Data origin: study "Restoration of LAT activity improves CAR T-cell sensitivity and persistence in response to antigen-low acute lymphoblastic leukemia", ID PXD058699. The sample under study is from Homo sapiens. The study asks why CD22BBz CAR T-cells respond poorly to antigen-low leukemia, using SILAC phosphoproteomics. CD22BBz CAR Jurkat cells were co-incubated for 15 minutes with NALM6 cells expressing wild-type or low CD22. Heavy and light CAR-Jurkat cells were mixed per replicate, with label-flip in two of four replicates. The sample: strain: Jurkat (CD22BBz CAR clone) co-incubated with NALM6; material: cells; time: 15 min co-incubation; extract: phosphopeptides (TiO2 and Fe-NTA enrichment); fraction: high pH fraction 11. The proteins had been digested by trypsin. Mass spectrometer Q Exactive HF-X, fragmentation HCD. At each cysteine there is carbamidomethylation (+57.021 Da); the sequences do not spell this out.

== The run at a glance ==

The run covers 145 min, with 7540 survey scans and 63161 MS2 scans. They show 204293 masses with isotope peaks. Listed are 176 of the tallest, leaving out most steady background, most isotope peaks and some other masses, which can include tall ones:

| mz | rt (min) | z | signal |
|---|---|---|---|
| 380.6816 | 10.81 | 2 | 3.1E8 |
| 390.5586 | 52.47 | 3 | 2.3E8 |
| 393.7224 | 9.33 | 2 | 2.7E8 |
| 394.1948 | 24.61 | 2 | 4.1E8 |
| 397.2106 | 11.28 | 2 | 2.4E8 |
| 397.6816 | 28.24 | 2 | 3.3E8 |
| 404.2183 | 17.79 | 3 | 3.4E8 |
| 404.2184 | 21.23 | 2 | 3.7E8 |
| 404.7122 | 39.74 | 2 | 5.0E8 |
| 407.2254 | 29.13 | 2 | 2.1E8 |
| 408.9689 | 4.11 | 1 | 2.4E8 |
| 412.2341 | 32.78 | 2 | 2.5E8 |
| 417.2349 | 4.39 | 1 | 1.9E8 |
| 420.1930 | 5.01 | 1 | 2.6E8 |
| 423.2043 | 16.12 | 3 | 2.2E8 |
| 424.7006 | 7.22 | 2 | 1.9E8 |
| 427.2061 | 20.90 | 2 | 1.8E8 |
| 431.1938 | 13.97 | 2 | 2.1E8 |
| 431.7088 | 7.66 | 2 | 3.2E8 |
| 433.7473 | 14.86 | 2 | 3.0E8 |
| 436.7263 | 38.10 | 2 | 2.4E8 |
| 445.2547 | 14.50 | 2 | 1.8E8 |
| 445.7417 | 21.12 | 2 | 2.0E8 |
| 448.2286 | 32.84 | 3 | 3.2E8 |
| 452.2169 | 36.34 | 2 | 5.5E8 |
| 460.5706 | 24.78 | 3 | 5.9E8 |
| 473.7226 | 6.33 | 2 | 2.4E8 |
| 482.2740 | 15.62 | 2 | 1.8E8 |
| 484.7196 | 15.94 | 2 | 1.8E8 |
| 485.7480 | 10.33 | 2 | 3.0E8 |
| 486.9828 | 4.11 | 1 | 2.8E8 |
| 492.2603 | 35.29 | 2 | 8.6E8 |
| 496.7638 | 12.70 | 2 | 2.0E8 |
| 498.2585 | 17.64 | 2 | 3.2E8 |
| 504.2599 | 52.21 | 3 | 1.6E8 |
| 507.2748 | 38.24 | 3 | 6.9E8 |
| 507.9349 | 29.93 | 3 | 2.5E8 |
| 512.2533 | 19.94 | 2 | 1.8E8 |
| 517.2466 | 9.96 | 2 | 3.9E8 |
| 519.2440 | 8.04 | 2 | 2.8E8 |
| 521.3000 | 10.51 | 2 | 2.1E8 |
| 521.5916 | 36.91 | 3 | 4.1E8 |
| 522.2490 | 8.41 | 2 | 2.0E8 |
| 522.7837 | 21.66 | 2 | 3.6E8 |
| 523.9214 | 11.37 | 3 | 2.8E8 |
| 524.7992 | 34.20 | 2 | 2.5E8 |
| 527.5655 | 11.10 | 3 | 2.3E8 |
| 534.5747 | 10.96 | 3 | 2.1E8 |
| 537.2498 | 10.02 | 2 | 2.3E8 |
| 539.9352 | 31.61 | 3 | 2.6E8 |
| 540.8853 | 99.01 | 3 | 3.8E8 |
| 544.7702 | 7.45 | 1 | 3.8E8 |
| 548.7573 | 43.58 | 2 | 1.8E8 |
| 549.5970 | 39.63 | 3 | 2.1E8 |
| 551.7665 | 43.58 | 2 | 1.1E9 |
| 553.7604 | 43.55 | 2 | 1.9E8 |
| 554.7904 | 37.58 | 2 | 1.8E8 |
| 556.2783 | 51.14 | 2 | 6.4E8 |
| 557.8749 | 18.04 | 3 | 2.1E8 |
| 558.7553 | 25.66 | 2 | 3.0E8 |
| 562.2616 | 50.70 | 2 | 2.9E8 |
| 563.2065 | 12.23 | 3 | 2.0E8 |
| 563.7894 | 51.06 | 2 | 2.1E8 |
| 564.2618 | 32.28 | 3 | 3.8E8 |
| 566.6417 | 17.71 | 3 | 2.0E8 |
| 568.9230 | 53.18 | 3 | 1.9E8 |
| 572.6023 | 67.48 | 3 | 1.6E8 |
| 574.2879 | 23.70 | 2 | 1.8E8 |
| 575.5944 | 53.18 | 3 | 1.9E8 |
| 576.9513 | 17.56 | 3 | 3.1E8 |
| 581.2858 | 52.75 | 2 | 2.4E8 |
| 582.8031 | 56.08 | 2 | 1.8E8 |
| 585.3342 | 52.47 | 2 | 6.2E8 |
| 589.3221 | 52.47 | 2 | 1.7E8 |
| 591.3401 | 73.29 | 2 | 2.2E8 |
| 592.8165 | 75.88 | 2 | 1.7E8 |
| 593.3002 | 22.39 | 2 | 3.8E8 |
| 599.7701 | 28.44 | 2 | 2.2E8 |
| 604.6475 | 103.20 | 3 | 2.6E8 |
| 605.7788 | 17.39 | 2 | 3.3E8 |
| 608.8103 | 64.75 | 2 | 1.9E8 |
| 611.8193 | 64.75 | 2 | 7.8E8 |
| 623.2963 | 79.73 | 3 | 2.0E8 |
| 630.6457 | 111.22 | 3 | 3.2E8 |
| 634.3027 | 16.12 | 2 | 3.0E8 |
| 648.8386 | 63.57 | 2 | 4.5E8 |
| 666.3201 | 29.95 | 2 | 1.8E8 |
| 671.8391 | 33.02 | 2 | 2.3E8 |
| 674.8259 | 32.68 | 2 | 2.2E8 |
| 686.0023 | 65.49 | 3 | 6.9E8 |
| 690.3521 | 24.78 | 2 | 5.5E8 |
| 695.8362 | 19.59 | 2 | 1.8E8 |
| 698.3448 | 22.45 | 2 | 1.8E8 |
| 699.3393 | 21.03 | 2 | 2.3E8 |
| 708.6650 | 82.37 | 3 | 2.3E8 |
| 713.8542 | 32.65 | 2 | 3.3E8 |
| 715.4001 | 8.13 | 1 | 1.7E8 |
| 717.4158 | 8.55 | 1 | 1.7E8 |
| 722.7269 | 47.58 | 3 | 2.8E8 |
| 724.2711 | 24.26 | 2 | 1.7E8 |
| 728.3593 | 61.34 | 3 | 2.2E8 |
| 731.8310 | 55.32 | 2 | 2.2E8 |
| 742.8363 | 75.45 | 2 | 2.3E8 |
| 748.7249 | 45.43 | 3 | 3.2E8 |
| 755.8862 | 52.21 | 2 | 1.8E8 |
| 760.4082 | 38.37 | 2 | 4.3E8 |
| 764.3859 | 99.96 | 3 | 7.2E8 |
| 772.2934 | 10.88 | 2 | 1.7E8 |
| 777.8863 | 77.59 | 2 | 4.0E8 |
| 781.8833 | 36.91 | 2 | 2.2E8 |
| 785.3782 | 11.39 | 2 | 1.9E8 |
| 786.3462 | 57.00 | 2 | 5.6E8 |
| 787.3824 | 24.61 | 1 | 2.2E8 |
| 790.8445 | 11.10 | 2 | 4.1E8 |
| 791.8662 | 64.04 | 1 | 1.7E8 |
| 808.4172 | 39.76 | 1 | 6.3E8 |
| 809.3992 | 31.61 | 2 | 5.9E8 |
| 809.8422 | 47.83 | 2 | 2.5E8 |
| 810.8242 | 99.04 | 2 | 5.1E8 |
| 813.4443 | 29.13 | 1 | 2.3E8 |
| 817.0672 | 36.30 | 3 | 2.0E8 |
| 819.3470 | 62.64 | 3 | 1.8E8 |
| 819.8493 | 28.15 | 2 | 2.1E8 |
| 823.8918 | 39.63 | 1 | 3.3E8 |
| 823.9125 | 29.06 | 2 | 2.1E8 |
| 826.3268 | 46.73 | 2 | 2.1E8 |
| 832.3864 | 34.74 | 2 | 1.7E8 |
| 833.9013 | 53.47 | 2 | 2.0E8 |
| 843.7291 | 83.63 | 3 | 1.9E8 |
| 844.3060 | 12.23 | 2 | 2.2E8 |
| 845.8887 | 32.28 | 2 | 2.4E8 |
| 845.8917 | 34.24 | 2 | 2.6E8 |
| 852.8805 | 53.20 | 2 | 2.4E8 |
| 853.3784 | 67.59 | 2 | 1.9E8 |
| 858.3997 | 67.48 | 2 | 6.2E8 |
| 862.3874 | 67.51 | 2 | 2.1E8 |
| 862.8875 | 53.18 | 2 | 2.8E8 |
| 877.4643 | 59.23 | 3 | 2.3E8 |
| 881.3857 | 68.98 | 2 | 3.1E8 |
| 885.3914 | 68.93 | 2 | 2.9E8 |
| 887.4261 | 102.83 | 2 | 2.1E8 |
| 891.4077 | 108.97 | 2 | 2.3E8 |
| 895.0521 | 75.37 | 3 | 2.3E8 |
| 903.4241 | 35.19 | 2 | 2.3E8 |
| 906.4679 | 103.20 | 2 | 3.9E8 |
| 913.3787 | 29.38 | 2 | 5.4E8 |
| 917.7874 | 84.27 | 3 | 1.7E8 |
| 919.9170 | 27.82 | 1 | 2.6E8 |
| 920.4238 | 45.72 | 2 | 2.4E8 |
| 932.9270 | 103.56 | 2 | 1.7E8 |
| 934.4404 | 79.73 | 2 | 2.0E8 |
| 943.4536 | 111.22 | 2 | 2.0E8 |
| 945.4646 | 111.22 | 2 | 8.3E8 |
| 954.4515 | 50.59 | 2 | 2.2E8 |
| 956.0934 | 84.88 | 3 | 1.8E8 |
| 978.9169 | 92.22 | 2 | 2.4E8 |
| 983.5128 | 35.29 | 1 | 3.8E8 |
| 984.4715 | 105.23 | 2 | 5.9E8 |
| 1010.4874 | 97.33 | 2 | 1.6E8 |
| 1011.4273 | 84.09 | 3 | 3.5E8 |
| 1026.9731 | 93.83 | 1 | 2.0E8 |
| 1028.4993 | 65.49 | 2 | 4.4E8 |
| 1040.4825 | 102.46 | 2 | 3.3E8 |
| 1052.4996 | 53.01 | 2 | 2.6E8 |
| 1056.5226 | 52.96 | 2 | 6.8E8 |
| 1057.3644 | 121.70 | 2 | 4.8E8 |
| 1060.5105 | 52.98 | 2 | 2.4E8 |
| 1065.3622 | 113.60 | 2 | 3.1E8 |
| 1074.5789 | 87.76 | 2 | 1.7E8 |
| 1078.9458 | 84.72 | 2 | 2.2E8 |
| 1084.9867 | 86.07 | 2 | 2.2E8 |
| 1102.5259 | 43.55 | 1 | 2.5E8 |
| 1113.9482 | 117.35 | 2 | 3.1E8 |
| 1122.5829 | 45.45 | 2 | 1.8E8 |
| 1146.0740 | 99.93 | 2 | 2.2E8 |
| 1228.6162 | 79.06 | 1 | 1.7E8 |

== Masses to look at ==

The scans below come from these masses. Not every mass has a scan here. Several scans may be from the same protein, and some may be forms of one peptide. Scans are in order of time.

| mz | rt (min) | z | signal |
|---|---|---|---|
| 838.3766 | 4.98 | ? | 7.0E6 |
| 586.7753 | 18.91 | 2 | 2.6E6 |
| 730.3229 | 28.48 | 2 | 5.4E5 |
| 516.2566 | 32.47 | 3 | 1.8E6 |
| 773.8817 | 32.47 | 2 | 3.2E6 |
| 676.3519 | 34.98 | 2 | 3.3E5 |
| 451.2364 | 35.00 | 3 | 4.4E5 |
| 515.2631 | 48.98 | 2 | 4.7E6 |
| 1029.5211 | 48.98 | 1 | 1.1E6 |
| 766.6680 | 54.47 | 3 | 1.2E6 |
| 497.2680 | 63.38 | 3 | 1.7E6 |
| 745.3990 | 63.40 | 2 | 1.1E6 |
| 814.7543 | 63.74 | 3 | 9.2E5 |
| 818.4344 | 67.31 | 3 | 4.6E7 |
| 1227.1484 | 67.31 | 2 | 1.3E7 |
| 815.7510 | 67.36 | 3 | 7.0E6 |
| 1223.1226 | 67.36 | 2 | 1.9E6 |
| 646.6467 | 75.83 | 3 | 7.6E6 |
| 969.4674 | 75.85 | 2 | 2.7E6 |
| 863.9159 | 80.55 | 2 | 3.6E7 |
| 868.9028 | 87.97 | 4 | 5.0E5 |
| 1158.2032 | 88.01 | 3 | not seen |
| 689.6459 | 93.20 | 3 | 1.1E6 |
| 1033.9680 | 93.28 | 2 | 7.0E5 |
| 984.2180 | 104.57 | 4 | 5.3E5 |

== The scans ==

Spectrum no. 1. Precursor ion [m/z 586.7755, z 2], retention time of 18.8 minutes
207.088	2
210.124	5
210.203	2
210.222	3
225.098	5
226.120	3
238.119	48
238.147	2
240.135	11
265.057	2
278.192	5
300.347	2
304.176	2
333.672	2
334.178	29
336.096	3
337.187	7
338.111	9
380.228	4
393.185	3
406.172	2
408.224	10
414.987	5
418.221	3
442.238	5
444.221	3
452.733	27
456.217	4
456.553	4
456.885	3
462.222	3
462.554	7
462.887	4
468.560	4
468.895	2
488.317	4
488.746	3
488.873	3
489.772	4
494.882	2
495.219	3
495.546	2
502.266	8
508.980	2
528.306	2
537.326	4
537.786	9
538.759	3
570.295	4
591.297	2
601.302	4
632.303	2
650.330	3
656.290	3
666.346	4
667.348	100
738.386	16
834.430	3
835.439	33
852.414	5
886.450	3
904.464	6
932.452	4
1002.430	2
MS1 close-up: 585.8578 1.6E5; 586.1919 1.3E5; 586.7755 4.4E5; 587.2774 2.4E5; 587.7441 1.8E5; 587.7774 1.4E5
Fragment annotation:
y4	442.24
y5 +Q	570.30
y6 +P	667.35
y6 2+	334.18
y7 +A	738.39
y8 +P	835.44
y8 2+	418.22
y9 +S(ph)	1002.43
b3 +AVS(ph)	338.11
y9-H3PO4	904.46
y9-H3PO4 2+	452.73
y10-H3PO4 2+	502.27
b3-H3PO4	240.14
b4-H3PO4	337.19
b5-H3PO4	408.22
precursor-H3PO4 2+	537.79
int(PQ)	226.12
int(S(ph)P)	265.06
int(S(ph)PA)	336.10
Top candidate: AVS(ph)PAPQSSSR(+6)
Chance of being right: 99%
From: Ubiquitin carboxyl-terminal hydrolase 36 (USP36, Q9P275)

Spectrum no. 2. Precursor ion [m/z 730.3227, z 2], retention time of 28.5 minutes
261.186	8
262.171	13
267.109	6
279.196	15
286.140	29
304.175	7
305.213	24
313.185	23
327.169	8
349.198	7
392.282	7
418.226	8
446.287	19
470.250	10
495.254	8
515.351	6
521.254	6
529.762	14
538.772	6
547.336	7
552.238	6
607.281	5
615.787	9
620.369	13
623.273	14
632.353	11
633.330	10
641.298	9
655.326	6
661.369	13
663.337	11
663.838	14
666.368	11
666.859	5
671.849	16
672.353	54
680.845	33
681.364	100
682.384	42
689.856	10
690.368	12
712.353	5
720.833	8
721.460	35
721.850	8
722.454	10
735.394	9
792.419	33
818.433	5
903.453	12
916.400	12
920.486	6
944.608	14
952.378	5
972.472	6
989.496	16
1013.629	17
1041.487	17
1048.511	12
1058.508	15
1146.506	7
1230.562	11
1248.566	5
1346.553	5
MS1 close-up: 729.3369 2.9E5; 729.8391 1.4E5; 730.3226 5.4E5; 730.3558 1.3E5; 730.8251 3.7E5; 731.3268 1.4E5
Fragment annotation:
y2 +QK(+4)	279.20
y3 +L	392.28
y5 +NN	620.37
y6 +D	735.39
y7 +G	792.42
y8 +Q	920.49
y12	1346.55
b3 +IGD	286.14
y2-H2O	261.19
y2-NH3	262.17
y8-NH3	903.45
y9-H3PO4	989.50
y9-H3PO4 2+	495.25
y10-H3PO4 2+	538.77
y12-H3PO4	1248.57
Top candidate: IGDSS(ph)QGDNNLQK(+4)
Chance of being right: 95%
From: Ubiquitin-protein ligase E3A (UBE3A, Q05086)

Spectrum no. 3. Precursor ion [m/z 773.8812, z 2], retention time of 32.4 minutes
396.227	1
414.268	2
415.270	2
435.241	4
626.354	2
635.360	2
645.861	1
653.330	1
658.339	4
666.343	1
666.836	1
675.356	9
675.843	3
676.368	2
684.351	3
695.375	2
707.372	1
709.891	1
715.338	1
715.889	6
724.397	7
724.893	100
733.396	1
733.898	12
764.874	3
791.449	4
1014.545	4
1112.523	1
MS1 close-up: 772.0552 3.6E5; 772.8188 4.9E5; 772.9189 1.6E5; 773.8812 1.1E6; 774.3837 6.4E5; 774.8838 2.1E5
Fragment annotation:
y4	396.23
y8	791.45
y11 +PGS(ph)	1112.52
y13 2+ +GR(+6)	666.34
b5	435.24
y11-H3PO4	1014.55
y14-H3PO4 2+	645.86
b8-H3PO4	658.34
precursor-H3PO4 2+	724.89
precursor-H2O 2+	764.87
Top candidate: SAGGR(+6)PGS(ph)GPQLGTGR(+6)
Chance of being right: 90%
From: PDZ domain-containing protein GIPC1 (GIPC1, O14908)

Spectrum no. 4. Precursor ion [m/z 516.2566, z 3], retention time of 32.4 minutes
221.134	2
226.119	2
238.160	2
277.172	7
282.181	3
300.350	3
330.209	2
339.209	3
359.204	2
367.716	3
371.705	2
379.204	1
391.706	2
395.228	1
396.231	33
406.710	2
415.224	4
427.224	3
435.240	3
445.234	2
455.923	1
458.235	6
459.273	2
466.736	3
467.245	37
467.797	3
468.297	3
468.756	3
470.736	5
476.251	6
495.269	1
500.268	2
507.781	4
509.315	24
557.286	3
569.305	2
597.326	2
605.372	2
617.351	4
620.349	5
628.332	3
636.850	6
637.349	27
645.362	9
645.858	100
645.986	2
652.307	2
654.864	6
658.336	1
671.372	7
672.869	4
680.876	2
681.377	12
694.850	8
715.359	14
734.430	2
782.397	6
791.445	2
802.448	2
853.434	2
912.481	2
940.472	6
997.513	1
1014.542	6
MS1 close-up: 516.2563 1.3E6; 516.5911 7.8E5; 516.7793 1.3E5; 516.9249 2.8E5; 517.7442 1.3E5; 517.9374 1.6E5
The same neutral mass as scan 3, in a different charge state and at about the same time. Shared peaks include that scan's b5, y4 and y8.
Fragment annotation:
y2 +GR(+6)	238.16
y3 +T	339.21
y4 +G	396.23
y5 +L	509.32
y7 +PQ	734.43
y7 2+	367.72
y8 +G	791.45
y14 2+	694.85
b5	435.24
y2-NH3	221.13
y4-NH3	379.20
y6-NH3	620.35
y7-NH3 2+	359.20
y11-H3PO4	1014.54
y11-H3PO4 2+	507.78
y13-H3PO4 2+	617.35
y14-H3PO4 2+	645.86
y15-H3PO4 2+	681.38
b8-H3PO4	658.34
b9-H3PO4	715.36
b10-H3PO4 2+	406.71
b11-H3PO4	940.47
b11-H3PO4 2+	470.74
int(PQ)	226.12
int(GGR(+6))	277.17
Top candidate: SAGGR(+6)PGS(ph)GPQLGTGR(+6)
Chance of being right: 99%
From: PDZ domain-containing protein GIPC1 (GIPC1, O14908)

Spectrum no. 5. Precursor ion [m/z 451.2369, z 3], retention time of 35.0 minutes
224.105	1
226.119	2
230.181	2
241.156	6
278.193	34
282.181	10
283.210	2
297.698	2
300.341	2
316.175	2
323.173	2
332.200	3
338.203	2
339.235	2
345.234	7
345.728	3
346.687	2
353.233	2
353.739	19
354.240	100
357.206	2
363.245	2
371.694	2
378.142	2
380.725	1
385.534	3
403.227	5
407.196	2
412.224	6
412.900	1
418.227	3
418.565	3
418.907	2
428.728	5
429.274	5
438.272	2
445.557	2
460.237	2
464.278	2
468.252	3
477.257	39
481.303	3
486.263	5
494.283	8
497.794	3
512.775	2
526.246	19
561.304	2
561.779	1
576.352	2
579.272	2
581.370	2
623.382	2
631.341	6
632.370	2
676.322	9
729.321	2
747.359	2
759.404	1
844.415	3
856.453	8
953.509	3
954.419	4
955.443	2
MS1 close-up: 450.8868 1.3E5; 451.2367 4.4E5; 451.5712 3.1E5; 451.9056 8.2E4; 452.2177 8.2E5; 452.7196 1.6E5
Fragment annotation:
y2 +PR(+6)	278.19
y5 +HFS(ph)	729.32
y8 2+ +PPQ	526.25
y10 3+ +PA	407.20
b2 +K(+4)P	230.18
b6	623.38
b7 2+ +H	380.73
y4-H3PO4	494.28
y5-H3PO4	631.34
y5-H3PO4 2+	316.18
y6-H3PO4	759.40
y7-H3PO4	856.45
y7-H3PO4 2+	428.73
y8-H3PO4	953.51
y8-H3PO4 2+	477.26
y9-H3PO4 2+	512.78
y10-H3PO4 2+	561.30
b3-H2O	283.21
precursor-NH3 3+	445.56
int(PPQ)	323.17
Top candidate: K(+4)PAPPQHFS(ph)PR(+6)
Chance of being right: 99%
From: Ubiquitin carboxyl-terminal hydrolase 36 (USP36, Q9P275)

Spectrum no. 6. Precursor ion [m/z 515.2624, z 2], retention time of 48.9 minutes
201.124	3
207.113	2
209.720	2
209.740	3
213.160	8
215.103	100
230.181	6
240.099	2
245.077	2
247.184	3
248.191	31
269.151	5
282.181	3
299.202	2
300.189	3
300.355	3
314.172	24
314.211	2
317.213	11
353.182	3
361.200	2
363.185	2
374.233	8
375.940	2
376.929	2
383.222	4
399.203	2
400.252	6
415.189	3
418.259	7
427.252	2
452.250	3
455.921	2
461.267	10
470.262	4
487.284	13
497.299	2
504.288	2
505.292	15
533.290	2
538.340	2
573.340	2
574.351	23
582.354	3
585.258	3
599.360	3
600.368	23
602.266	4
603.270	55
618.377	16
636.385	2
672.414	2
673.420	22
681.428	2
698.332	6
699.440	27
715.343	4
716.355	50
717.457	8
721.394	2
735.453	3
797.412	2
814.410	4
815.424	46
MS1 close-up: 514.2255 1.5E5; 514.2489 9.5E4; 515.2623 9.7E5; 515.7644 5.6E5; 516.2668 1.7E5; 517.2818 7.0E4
Fragment annotation:
y2 +PK(+4)	248.19
y3 +S(ph)	415.19
y5 +ST	603.27
y6 +L	716.36
y7 +V	815.42
b2 +DV	215.10
b3 +V	314.17
b4 +L	427.25
y2-H2O	230.18
y3-H3PO4	317.21
y4-H3PO4	418.26
y5-H3PO4	505.29
y5-H2O	585.26
y6-H3PO4	618.38
y7-H2O	797.41
int(LS)	201.12
int(VL)	213.16
Top candidate: DVVLSTS(ph)PK(+4)
Chance of being right: 99%
From: Ubiquitin carboxyl-terminal hydrolase 36 (USP36, Q9P275)

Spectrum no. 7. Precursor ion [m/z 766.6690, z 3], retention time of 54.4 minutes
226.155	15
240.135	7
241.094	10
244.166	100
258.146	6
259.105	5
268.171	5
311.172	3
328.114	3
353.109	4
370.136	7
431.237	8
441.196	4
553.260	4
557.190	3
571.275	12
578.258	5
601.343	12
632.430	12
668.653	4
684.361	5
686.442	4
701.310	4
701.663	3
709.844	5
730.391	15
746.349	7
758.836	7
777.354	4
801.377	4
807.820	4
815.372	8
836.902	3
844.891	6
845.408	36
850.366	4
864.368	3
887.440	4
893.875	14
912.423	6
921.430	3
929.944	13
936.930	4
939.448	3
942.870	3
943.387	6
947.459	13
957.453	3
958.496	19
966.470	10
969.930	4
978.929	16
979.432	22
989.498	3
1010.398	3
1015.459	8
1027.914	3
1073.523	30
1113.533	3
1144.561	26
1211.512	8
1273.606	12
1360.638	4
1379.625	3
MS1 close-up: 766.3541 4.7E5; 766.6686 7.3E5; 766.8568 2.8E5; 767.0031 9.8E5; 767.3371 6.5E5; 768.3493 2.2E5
Fragment annotation: no assignments
Top candidate: no confident match

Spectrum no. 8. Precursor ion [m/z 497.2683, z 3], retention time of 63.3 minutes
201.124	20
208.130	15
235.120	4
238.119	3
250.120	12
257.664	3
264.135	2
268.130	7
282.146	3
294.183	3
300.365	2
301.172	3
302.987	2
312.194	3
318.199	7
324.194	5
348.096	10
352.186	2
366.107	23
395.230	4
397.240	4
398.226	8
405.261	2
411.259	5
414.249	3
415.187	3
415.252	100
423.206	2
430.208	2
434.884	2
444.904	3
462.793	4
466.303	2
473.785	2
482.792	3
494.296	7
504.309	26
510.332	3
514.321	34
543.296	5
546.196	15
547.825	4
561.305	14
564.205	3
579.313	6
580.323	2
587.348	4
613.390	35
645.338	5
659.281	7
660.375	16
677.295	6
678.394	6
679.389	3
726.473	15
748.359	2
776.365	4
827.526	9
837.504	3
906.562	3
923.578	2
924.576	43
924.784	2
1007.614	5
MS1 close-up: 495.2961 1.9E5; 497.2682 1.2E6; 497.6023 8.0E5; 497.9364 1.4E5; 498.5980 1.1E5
Fragment annotation:
y2 +HR(+6)	318.20
y3 +P	415.25
y3 2+	208.13
y4 +V	514.32
y4 2+	257.66
y5 +V	613.39
y6 +L	726.47
y7 +T	827.53
y8 +P	924.58
y8 2+	462.79
y11 2+ +PST(ph)	645.34
b2 +TV	201.12
y2-NH3	301.17
y3-H2O	397.24
y3-NH3	398.23
y7-H2O 2+	405.26
y8-H2O	906.56
y9-H3PO4	1007.61
y9-H3PO4 2+	504.31
y10-H3PO4 2+	547.83
int(PH)	235.12
int(PTL-H2O)	294.18
int(PTL)	312.19
int(PST(ph)-H2O)	348.10
int(PST(ph))	366.11
int(PTLV)	411.26
int(PTLVV)	510.33
int(PST(ph)PT)	564.21
int(PST(ph)PTL)	677.30
Top candidate: TVPST(ph)PTLVVPHR(+6)
Chance of being right: 98%
From: Nucleoprotein TPR (TPR, P12270)

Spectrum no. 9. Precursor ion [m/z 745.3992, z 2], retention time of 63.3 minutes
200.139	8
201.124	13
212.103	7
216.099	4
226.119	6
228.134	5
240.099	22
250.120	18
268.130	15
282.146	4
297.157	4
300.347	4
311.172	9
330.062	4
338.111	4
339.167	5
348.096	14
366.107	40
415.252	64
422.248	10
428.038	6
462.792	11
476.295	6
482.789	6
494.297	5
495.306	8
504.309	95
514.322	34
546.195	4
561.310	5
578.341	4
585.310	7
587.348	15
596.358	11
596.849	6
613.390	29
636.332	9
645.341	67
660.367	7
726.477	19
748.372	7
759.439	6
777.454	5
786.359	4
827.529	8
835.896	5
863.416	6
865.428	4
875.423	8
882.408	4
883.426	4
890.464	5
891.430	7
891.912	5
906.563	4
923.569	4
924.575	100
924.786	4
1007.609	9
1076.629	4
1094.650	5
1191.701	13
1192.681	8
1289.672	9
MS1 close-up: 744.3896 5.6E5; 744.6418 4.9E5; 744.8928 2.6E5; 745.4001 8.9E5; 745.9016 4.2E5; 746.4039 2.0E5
The same neutral mass as scan 8, at another charge and at about the same time. The peaks in common include that scan's y3, y4, y5, y6, y7, y8, y8 2+ and y11 2+.
Fragment annotation:
y3 +PHR(+6)	415.25
y4 +V	514.32
y5 +V	613.39
y6 +L	726.48
y7 +T	827.53
y8 +P	924.58
y8 2+	462.79
y11 +PST(ph)	1289.67
y11 2+	645.34
b2 +TV	201.12
y5-NH3	596.36
y8-H2O	906.56
y9-H3PO4	1007.61
y9-H3PO4 2+	504.31
y10-H3PO4	1094.65
y11-H3PO4	1191.70
y11-H2O 2+	636.33
int(PST(ph)-H2O)	348.10
int(PST(ph))	366.11
Top candidate: TVPST(ph)PTLVVPHR(+6)
Chance of being right: 99%
From: Nucleoprotein TPR (TPR, P12270)

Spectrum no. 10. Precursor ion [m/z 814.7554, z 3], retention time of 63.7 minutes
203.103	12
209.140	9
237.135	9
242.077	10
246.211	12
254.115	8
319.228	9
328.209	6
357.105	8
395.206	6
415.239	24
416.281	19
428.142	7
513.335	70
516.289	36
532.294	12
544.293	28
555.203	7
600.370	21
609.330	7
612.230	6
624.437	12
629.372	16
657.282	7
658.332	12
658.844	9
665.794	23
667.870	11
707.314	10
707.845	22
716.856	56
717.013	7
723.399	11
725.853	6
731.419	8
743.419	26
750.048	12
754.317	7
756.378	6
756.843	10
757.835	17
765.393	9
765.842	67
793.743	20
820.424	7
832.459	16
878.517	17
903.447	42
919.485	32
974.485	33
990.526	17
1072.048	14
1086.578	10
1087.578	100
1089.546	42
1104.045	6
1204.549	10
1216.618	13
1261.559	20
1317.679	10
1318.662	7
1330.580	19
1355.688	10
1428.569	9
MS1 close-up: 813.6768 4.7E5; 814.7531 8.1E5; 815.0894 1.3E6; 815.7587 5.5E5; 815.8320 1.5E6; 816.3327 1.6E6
Fragment annotation:
y3 +PAK(+4)	319.23
y4 +P	416.28
y5 +P	513.34
y6 +S	600.37
y7 +M	731.42
y8 +T	832.46
y9 +S	919.49
y10 +A	990.53
y11 +P	1087.58
y11 2+	544.29
y12 +E	1216.62
y13 +T	1317.68
b2 +LK(+4)	246.21
b5 +S(ph)PV	609.33
b12	1355.69
b3-H2O	395.21
b6-H3PO4	624.44
Top candidate: LK(+4)S(ph)PVLSNTTTEPASTMSPPPAK(+4)
Chance of being right: 99%
From: Ubiquitin carboxyl-terminal hydrolase 36 (USP36, Q9P275)

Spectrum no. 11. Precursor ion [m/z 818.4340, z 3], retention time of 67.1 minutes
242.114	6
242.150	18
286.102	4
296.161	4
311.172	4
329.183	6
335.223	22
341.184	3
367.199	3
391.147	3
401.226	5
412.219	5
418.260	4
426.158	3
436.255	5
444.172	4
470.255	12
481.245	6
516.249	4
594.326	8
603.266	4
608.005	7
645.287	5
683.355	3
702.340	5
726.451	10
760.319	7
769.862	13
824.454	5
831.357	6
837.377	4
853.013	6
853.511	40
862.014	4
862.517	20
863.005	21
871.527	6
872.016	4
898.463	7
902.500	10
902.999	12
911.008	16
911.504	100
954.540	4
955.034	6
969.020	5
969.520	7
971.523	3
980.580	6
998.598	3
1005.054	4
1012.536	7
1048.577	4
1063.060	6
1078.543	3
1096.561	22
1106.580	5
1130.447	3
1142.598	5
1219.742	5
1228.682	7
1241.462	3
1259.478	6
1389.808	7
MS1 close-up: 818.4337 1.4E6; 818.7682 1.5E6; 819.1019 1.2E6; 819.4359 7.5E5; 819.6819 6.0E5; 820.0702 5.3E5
Fragment annotation:
y3 +PSK(+4)	335.22
y5 +ST(ph)	603.27
y6 +V	702.34
y8 +PV	898.46
y10 +PT	1096.56
y11 +K(+4)	1228.68
y17 2+	911.50
y18 2+ +D	969.02
y19 2+ +S	1012.54
y20 2+ +T	1063.06
y21 2+ +S	1106.58
b3 +GIA	242.15
b4 +S	329.18
b20 2+	969.52
y4-H3PO4	418.26
y10-H2O	1078.54
y17-H3PO4 2+	862.52
y17-H2O 2+	902.50
y17-NH3 2+	903.00
b4-H2O	311.17
b5-H2O	412.22
int(PPT)	296.16
int(PPTA)	367.20
int(STSD)	391.15
int(PPTAN)	481.25
int(PPTANI)	594.33
Top candidate: GIASTSDPPTANIK(+4)PTPVVST(ph)PSK(+4)
Chance of being right: 90%
Not ruled out: GIASTSDPPTANIK(+4)PTPVVS(ph)TPSK(+4) 5%
Too few site-determining ions to place the modification firmly.
From: Nucleoprotein TPR (TPR, P12270)

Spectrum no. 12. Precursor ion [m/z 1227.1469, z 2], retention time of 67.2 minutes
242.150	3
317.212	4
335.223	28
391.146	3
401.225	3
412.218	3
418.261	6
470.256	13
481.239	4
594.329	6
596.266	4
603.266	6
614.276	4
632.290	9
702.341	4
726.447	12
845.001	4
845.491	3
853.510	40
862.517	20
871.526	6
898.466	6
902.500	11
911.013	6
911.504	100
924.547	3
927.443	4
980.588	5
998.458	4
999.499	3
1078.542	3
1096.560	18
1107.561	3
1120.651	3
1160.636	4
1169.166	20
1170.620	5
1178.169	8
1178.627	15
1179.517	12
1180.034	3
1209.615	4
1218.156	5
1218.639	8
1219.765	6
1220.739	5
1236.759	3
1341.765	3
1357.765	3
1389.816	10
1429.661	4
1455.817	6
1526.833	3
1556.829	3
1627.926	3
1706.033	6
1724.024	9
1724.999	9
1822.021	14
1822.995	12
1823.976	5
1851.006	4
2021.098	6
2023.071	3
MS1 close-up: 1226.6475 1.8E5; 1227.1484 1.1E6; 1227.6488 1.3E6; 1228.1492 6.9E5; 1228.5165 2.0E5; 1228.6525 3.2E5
Same neutral mass as scan 11, at another charge and at about the same time. Recurring here: scan 11's b3, y3, y5, y6, y8, y10 and y17 2+.
Fragment annotation:
y3 +PSK(+4)	335.22
y5 +ST(ph)	603.27
y6 +V	702.34
y8 +PV	898.47
y9 +T	999.50
y10 +P	1096.56
y12 +IK(+4)	1341.77
y13 +N	1455.82
y14 +A	1526.83
y17 +PPT	1822.02
y17 2+	911.50
b3 +GIA	242.15
b7	632.29
b10 +PPT	927.44
b19	1851.01
y3-H2O	317.21
y4-H3PO4	418.26
y10-H2O	1078.54
y17-H3PO4	1724.02
y17-H3PO4 2+	862.52
y17-H2O 2+	902.50
b5-H2O	412.22
b7-H2O	614.28
b21-H3PO4	2021.10
precursor-H3PO4 2+	1178.17
precursor-H2O 2+	1218.16
precursor-NH3 2+	1218.64
int(STSD)	391.15
int(PPTAN)	481.24
int(PPTANI)	594.33
Top candidate: GIASTSDPPTANIK(+4)PTPVVST(ph)PSK(+4)
Chance of being right: 95%
From: Nucleoprotein TPR (TPR, P12270)

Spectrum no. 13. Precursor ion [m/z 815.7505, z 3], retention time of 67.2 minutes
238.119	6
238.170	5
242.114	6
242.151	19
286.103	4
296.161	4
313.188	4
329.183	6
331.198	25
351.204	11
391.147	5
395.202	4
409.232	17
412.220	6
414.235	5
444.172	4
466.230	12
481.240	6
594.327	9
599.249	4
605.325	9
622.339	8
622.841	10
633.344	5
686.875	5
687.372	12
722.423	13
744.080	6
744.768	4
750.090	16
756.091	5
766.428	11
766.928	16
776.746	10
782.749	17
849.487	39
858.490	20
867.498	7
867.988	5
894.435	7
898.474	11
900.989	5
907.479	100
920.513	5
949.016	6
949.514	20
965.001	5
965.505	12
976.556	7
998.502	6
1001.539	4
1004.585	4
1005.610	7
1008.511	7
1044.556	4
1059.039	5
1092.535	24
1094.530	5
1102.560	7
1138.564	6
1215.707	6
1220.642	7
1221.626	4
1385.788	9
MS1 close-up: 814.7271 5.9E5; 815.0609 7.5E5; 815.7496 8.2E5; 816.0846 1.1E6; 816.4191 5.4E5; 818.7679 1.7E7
Against scan 11, the neutral mass is about 8.05 Da lighter. Shared peaks include scan 11's b3 and b4. Shifted by that mass, divided by the ion's charge: scan 11's y11 to 1220.64, y17 2+ to 907.48, y18 2+ to 965.00, y19 2+ to 1008.51, y20 2+ to 1059.04.
Fragment annotation:
y3 +PSK	331.20
y5 +ST(ph)	599.25
y8 +PVV	894.44
y10 +PT	1092.54
y11 +K	1220.64
y17 2+	907.48
y18 2+ +D	965.00
y19 2+ +S	1008.51
y20 2+ +T	1059.04
y21 2+ +S	1102.56
b3 +GIA	242.15
b4 +S	329.18
y3-H2O	313.19
y4-H3PO4	414.24
y17-H3PO4 2+	858.49
y17-H2O 2+	898.47
b5-H2O	412.22
b12-H2O	1094.53
int(PPT)	296.16
int(STSD)	391.15
int(PPTAN)	481.24
int(PPTANI)	594.33
Top candidate: GIASTSDPPTANIKPTPVVST(ph)PSK
Chance of being right: 70%
Not ruled out: GIASTSDPPTANIKPTPVVS(ph)TPSK 15%
Too few site-determining ions to place the modification firmly.
From: Nucleoprotein TPR (TPR, P12270)

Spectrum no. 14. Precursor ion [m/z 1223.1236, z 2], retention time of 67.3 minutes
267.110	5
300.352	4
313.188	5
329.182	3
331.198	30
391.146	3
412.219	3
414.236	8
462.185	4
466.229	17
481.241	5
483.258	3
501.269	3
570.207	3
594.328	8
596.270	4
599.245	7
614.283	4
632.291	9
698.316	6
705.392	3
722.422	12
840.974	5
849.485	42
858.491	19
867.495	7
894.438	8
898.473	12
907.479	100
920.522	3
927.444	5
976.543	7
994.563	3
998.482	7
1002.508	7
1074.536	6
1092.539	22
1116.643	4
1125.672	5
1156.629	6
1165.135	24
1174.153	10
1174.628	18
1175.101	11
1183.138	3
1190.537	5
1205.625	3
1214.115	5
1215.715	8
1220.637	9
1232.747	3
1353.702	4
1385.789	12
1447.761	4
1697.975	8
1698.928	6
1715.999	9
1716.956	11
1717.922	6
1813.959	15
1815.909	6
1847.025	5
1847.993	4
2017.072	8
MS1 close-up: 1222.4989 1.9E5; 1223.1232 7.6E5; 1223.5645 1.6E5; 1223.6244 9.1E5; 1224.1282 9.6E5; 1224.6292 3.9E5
Against scan 12, this peptide measures about 8.05 Da lighter. Shared peaks include scan 12's b7 and b10. Shifted by that mass, divided by the ion's charge: that scan's y13 to 1447.76, y17 to 1813.96, y17 2+ to 907.48.
Fragment annotation:
y3 +PSK	331.20
y5 +ST(ph)	599.25
y6 +V	698.32
y8 +PV	894.44
y10 +PT	1092.54
y11 +K	1220.64
y13 +NI	1447.76
y17	1813.96
y17 2+	907.48
b4	329.18
b7 +TSD	632.29
b10 +PPT	927.44
b11 +A	998.48
b14 +NIK	1353.70
y3-H2O	313.19
y4-H3PO4	414.24
y5-H3PO4	501.27
y10-H3PO4	994.56
y10-H2O	1074.54
y17-H3PO4 2+	858.49
y17-H2O 2+	898.47
b5-H2O	412.22
b7-H2O	614.28
b21-H3PO4	2017.07
precursor-H2O 2+	1214.12
int(STSD)	391.15
int(PPTAN)	481.24
int(PPTANI)	594.33
Top candidate: GIASTSDPPTANIKPTPVVST(ph)PSK
Chance of being right: 85%
From: Nucleoprotein TPR (TPR, P12270)

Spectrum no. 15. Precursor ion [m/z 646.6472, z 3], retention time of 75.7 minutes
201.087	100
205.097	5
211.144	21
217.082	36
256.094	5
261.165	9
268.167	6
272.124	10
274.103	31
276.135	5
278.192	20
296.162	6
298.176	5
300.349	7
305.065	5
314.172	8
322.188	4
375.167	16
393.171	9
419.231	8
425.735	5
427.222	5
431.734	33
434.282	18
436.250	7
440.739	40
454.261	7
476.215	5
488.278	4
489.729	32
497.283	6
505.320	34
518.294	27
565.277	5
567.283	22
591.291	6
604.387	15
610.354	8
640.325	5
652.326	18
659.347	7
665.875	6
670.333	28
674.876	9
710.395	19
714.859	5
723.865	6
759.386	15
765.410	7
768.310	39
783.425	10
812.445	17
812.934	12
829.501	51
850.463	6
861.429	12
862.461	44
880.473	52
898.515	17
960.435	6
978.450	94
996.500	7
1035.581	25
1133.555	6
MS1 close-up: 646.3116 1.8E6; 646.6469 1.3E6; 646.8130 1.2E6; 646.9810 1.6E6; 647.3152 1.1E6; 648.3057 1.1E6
Fragment annotation:
y2 +PR(+6)	278.19
y4 +GV	434.28
y5 +A	505.32
y6 +V	604.39
y8 +PQ	829.50
y9 +S(ph)	996.50
y10 +H	1133.56
y10 2+	567.28
y12 2+ +AI	659.35
y13 2+ +E	723.87
y14 2+ +A	759.39
y16 2+ +GF	861.43
b2 +TD	217.08
b3 +G	274.10
y2-NH3	261.17
y9-H3PO4	898.52
y10-H3PO4	1035.58
y10-H3PO4 2+	518.29
y12-H3PO4 2+	610.35
y13-H3PO4 2+	674.88
y13-H2O 2+	714.86
y14-H3PO4 2+	710.40
y16-H3PO4 2+	812.45
b3-H2O	256.09
int(AEA)	272.12
int(GFA)	276.14
int(EAI-H2O)	296.16
int(EAI)	314.17
int(AIH)	322.19
Top candidate: TDGFAEAIHS(ph)PQVAGVPR(+6)
Chance of being right: 99%
From: Nucleoprotein TPR (TPR, P12270)

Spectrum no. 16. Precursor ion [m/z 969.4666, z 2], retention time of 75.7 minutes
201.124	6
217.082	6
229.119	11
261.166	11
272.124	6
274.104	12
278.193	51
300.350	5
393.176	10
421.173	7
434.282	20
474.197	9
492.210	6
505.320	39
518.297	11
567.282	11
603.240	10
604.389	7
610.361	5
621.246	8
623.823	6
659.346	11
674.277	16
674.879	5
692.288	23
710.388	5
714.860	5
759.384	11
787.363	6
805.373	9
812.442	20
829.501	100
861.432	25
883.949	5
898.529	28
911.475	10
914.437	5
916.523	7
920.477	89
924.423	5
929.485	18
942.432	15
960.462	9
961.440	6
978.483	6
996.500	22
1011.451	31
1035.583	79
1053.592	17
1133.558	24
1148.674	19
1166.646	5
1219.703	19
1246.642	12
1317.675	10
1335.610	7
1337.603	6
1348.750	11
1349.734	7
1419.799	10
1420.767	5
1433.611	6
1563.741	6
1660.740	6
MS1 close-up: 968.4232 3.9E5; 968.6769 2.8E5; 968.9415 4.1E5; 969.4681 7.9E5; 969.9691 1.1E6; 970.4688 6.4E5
Same neutral mass as scan 15, at another charge and at about the same time. Shared peaks include that scan's y6, y8, y9, y10, y10 2+, y12 2+, y14 2+ and y16 2+.
Fragment annotation:
y2 +PR(+6)	278.19
y4 +GV	434.28
y5 +A	505.32
y6 +V	604.39
y8 +PQ	829.50
y9 +S(ph)	996.50
y10 +H	1133.56
y10 2+	567.28
y11 +I	1246.64
y11 2+	623.82
y12 +A	1317.68
y12 2+	659.35
y14 2+ +AE	759.38
y16 2+ +GF	861.43
b2 +TD	217.08
b3 +G	274.10
b4 +F	421.17
b5 +A	492.21
b6 +E	621.25
b7 +A	692.29
b8 +I	805.37
b9 +H	942.43
b13	1433.61
b16 +AGV	1660.74
y2-NH3	261.17
y9-H3PO4	898.53
y9-H2O	978.48
y10-H3PO4	1035.58
y10-H3PO4 2+	518.30
y11-H3PO4	1148.67
y12-H3PO4	1219.70
y13-H3PO4	1348.75
y13-H3PO4 2+	674.88
y13-H2O 2+	714.86
y14-H3PO4 2+	710.39
y16-H3PO4 2+	812.44
b5-H2O	474.20
b6-H2O	603.24
b7-H2O	674.28
b8-H2O	787.36
b9-H2O	924.42
b10-H3PO4	1011.45
a4	393.18
a9	914.44
precursor-H3PO4 2+	920.48
precursor-H2O 2+	960.46
int(AEA)	272.12
Top candidate: TDGFAEAIHS(ph)PQVAGVPR(+6)
Chance of being right: 99%
From: Nucleoprotein TPR (TPR, P12270)

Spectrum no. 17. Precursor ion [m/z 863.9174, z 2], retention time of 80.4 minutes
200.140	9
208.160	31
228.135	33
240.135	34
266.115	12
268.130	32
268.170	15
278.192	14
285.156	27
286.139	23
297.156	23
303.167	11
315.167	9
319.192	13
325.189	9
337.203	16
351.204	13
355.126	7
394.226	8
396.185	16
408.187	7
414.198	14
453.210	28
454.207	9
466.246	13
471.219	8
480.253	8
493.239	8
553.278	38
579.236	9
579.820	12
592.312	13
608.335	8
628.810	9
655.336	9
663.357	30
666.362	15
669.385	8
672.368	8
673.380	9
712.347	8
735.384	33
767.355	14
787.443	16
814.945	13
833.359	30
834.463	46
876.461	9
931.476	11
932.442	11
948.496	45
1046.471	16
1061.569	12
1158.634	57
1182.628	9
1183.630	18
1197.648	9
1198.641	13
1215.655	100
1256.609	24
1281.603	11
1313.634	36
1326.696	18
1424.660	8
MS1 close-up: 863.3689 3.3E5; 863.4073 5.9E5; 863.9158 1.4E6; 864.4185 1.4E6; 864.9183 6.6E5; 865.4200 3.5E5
Fragment annotation:
y2 +GK(+4)	208.16
y3 +E	337.20
y4 +E	466.25
y5 +S	553.28
y6 +L	666.36
y7 +S(ph)	833.36
y9 +NV	1046.47
y11 +PL	1256.61
y11 2+	628.81
y12 +G	1313.63
b3 +EGV	286.14
b4 +Q	414.20
b5 +G	471.22
y3-H2O	319.19
y7-H3PO4	735.38
y9-H3PO4	948.50
y11-H3PO4	1158.63
y11-H3PO4 2+	579.82
y12-H3PO4	1215.66
y12-H3PO4 2+	608.34
y13-NH3	1424.66
y13-H2O 2+	712.35
b3-H2O	268.13
b4-H2O	396.19
b5-H2O	453.21
b9-H2O	876.46
int(VQ-CO)	200.14
int(VQ)	228.14
int(GVQ)	285.16
int(PLN)	325.19
Top candidate: EGVQGPLNVS(ph)LSEEGK(+4)
Chance of being right: 99%
From: Nucleoprotein TPR (TPR, P12270)

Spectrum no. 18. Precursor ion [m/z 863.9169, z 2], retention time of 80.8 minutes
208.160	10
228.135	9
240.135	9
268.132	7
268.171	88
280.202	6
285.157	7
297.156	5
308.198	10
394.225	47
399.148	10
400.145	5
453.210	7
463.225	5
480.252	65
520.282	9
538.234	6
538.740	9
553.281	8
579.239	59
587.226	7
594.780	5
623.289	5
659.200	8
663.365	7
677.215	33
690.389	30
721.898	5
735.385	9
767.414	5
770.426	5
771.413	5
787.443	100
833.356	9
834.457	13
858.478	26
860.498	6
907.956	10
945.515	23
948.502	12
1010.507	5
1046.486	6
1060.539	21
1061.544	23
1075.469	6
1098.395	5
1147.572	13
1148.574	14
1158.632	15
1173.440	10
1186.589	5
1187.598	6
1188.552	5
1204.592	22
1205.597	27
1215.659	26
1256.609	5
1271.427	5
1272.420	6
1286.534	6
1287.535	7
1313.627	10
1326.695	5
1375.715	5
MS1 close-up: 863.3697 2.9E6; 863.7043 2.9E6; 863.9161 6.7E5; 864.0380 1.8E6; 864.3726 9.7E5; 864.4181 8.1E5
The same precursor as scan 17 and at about the same time. Recurring here: that scan's y2, y5, y7, y9, y11 and y12.
Fragment annotation:
y2 +GK(+4)	208.16
y5 +SEE	553.28
y7 +S(ph)L	833.36
y9 +NV	1046.49
y11 +PL	1256.61
y12 +G	1313.63
y7-H3PO4	735.39
y8-H3PO4	834.46
y9-H3PO4	948.50
y11-H3PO4	1158.63
y12-H3PO4	1215.66
y14-H3PO4 2+	721.90
b3-H2O	268.13
b5-H2O	453.21
Top candidate: EGVQGPLNVS(ph)LSEEGK(+4)
Chance of being right: 90%
From: Nucleoprotein TPR (TPR, P12270)

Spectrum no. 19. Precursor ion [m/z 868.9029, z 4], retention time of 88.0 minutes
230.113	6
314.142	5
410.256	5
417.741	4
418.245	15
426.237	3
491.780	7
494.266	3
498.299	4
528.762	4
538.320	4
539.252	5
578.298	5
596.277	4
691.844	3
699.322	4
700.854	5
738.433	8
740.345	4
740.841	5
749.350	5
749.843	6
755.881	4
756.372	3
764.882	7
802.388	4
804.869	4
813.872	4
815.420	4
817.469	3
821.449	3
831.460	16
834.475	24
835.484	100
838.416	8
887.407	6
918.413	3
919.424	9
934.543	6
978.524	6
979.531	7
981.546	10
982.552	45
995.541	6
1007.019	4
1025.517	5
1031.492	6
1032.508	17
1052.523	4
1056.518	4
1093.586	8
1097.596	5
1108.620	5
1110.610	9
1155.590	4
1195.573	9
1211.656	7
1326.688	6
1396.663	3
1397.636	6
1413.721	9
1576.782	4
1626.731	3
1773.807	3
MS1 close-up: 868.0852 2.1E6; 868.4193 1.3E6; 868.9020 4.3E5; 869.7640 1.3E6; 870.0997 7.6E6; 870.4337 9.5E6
Fragment annotation:
y8	995.54
y9 +I	1108.62
y18 2+	1032.51
b9	1056.52
b9 2+	528.76
b10 +V	1155.59
b10 2+	578.30
b13 2+ +S(ph)SA	740.84
y8-NH3	978.52
b13-H3PO4 2+	691.84
b14-H3PO4 2+	749.35
Top candidate: GNHVIR(+6)DEEVS(ph)SADIS(ph)SSSEVISQHLVSYR(+6)
Chance of being right: 10%
Not ruled out: GNHVIR(+6)DEEVS(ph)SADISS(ph)SSEVISQHLVSYR(+6) 10%; GNHVIR(+6)DEEVSS(ph)ADIS(ph)SSSEVISQHLVSYR(+6) 5%; GNHVIR(+6)DEEVS(ph)SADISSSS(ph)EVISQHLVSYR(+6) 5%
Too few site-determining ions to place the modification firmly.
From: Nucleoprotein TPR (TPR, P12270), if the peptide is right

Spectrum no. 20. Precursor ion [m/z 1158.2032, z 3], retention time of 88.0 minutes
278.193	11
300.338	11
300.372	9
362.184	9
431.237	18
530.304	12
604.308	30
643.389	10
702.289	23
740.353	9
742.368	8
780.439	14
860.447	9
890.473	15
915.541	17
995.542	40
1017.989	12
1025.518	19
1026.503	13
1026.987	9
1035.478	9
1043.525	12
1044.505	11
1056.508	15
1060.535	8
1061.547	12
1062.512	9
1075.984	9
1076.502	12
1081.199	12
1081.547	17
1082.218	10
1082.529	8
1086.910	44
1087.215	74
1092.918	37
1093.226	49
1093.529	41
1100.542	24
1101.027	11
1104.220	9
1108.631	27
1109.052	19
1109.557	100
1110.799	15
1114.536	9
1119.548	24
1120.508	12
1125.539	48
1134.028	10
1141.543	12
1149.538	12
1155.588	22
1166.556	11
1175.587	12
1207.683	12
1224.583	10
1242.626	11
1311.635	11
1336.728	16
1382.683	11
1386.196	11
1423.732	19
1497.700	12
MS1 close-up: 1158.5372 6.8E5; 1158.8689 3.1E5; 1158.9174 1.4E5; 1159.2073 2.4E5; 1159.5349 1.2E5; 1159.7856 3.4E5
Fragment annotation:
y3 +SYR(+6)	431.24
y4 +V	530.30
y5 +L	643.39
y6 +H	780.44
y8 +SQ	995.54
y9 +I	1108.63
y10 +V	1207.68
y11 +E	1336.73
b9	1056.51
b10 +V	1155.59
b11 +S	1242.63
y16-H3PO4 2+	890.47
b11-H2O	1224.58
b12-H3PO4	1311.64
b13-H3PO4	1382.68
b14-H3PO4	1497.70
precursor-H3PO4 3+	1125.54
Top candidate: GNHVIR(+6)DEEVSS(ph)ADIS(ph)SSSEVISQHLVSYR(+6)
Chance of being right: 35%
Not ruled out: GNHVIR(+6)DEEVSS(ph)ADISS(ph)SSEVISQHLVSYR(+6) 15%; GNHVIR(+6)DEEVSS(ph)ADISSSS(ph)EVISQHLVSYR(+6) 15%; GNHVIR(+6)DEEVSS(ph)ADISSS(ph)SEVISQHLVSYR(+6) 10%
Too few site-determining ions to place the modification firmly.
From: Nucleoprotein TPR (TPR, P12270), if the peptide is right

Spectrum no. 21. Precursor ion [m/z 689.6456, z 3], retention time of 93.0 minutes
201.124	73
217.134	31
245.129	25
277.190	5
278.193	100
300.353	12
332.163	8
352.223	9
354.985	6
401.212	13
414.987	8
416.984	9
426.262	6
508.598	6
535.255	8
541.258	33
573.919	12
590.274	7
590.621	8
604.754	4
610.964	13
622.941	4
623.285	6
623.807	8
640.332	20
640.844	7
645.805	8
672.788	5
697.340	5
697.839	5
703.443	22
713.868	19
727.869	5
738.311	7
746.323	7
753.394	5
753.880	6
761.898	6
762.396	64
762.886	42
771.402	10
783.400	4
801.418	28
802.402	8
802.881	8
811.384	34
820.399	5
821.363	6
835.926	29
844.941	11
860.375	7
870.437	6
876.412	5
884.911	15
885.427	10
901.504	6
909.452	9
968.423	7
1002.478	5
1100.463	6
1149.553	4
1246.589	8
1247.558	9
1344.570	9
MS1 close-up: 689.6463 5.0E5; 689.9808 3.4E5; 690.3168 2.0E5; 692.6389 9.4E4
Fragment annotation:
y2 +PR(+6)	278.19
y6	801.42
y6 2+	401.21
y7 +S(ph)	968.42
y11 2+	738.31
y13 2+ +PF	860.38
y13 3+	573.92
y14 3+ +F	622.94
b2 +TV	201.12
y6-H3PO4	703.44
y6-H3PO4 2+	352.22
y7-H3PO4	870.44
y9-NH3 2+	604.75
y10-H3PO4 2+	645.81
y13-H3PO4 2+	811.38
y14-H3PO4 2+	884.91
b13-H3PO4 2+	762.89
int(FP-CO)	217.13
int(FP)	245.13
int(PFS)	332.16
int(PFSYQ)	623.29
Top candidate: TVFPFSYQES(ph)PPR(+6)S(ph)PR(+6)
Chance of being right: 98%
From: 5'-AMP-activated protein kinase subunit gamma-2 (PRKAG2, Q9UGJ0)

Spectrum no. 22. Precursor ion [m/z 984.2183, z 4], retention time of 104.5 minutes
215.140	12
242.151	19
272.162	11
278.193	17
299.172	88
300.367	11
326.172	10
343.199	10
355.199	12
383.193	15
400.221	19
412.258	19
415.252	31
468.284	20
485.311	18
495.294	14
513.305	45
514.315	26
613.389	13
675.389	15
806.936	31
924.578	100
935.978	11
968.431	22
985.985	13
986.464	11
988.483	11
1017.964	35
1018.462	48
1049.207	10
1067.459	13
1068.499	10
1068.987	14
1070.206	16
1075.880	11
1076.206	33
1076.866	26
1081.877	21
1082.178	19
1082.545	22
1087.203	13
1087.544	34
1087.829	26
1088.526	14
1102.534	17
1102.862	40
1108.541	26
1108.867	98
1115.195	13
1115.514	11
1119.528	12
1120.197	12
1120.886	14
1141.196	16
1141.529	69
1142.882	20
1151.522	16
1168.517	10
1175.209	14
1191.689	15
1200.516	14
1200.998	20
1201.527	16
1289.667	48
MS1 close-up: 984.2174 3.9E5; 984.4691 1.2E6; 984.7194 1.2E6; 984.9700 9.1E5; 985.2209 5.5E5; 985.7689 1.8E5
Against scan 9, the neutral mass is about 2444.06 Da heavier. The peaks in common include that scan's y3, y4, y5, y8 and y11.
Fragment annotation:
y3 +PHR(+6)	415.25
y4 +V	514.32
y5 +V	613.39
y8 +PTL	924.58
y11 +PST(ph)	1289.67
y16 2+	988.48
y29 3+	1141.20
b3 +GLQ	299.17
b4 +L	412.26
b5 +T	513.31
y11-H3PO4	1191.69
y19-NH3 2+	1168.52
b5-H2O	495.29
a5	485.31
int(QLT)	343.20
Top candidate: GLQLTPGIGGM(ox)QQHFFDDEDR(+6)T(ph)VPST(ph)PTLVVPHR(+6)
Chance of being right: 60%
Not ruled out: GLQLTPGIGGM(ox)QQHFFDDEDR(+6)T(ph)VPS(ph)TPTLVVPHR(+6) 20%; GLQLT(ph)PGIGGM(ox)QQHFFDDEDR(+6)TVPST(ph)PTLVVPHR(+6) 5%
Too few site-determining ions to place the modification firmly.
From: Nucleoprotein TPR (TPR, P12270)

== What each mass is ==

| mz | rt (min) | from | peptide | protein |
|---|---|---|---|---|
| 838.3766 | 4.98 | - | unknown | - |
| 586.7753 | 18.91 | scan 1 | AVS(ph)PAPQSSSR(+6) | USP36 |
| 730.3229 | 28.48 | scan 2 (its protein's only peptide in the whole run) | IGDSS(ph)QGDNNLQK(+4) | UBE3A (rests on one peptide) |
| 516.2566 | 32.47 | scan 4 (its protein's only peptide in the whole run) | SAGGR(+6)PGS(ph)GPQLGTGR(+6) | GIPC1 (rests on one peptide) |
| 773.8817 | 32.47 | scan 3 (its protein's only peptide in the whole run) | SAGGR(+6)PGS(ph)GPQLGTGR(+6) | GIPC1 (rests on one peptide) |
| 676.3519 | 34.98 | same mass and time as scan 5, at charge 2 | K(+4)PAPPQHFS(ph)PR(+6) | USP36 |
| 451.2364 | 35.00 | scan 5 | K(+4)PAPPQHFS(ph)PR(+6) | USP36 |
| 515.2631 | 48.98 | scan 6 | DVVLSTS(ph)PK(+4) | USP36 |
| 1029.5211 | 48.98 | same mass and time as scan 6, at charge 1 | DVVLSTS(ph)PK(+4) | USP36 |
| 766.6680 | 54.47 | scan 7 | unknown | - |
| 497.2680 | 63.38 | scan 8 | TVPST(ph)PTLVVPHR(+6) | TPR |
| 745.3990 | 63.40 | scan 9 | TVPST(ph)PTLVVPHR(+6) | TPR |
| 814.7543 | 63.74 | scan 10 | LK(+4)S(ph)PVLSNTTTEPASTMSPPPAK(+4) | USP36 |
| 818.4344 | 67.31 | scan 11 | GIASTSDPPTANIK(+4)PTPVVST(ph)PSK(+4) (site uncertain) | TPR |
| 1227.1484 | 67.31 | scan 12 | GIASTSDPPTANIK(+4)PTPVVST(ph)PSK(+4) | TPR |
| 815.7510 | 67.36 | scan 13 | GIASTSDPPTANIKPTPVVST(ph)PSK (site uncertain) | TPR |
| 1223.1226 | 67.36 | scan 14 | GIASTSDPPTANIKPTPVVST(ph)PSK | TPR |
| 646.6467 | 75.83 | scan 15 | TDGFAEAIHS(ph)PQVAGVPR(+6) | TPR |
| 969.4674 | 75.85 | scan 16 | TDGFAEAIHS(ph)PQVAGVPR(+6) | TPR |
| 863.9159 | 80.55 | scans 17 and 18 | EGVQGPLNVS(ph)LSEEGK(+4) | TPR |
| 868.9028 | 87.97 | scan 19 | GNHVIR(+6)DEEVS(ph)SADIS(ph)SSSEVISQHLVSYR(+6) (only a guess) | TPR, if the peptide is right |
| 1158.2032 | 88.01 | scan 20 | GNHVIR(+6)DEEVSS(ph)ADIS(ph)SSSEVISQHLVSYR(+6) (only a guess) | TPR, if the peptide is right |
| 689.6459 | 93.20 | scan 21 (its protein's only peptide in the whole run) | TVFPFSYQES(ph)PPR(+6)S(ph)PR(+6) | PRKAG2 (rests on one peptide) |
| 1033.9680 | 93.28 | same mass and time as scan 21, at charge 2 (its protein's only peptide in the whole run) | TVFPFSYQES(ph)PPR(+6)S(ph)PR(+6) | PRKAG2 (rests on one peptide) |
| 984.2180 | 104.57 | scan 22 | GLQLTPGIGGM(ox)QQHFFDDEDR(+6)T(ph)VPST(ph)PTLVVPHR(+6) (site uncertain) | TPR |

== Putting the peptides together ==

- Scans 1, 5, 6 and 10: 4 peptides of Ubiquitin carboxyl-terminal hydrolase 36 (USP36, Q9P275). These scans cover residues 538-548, 576-584, 665-687 and 740-750 of its 1123 residues.
- Scans 8, 9, 11, 12, 13, 14, 15, 16, 17, 18 and 22: 5 peptides of Nucleoprotein TPR (TPR, P12270). These scans cover residues 1176-1191, 1657-1680 and 2112-2163 of its 2363 residues. Scans 19 and 20 may belong here too.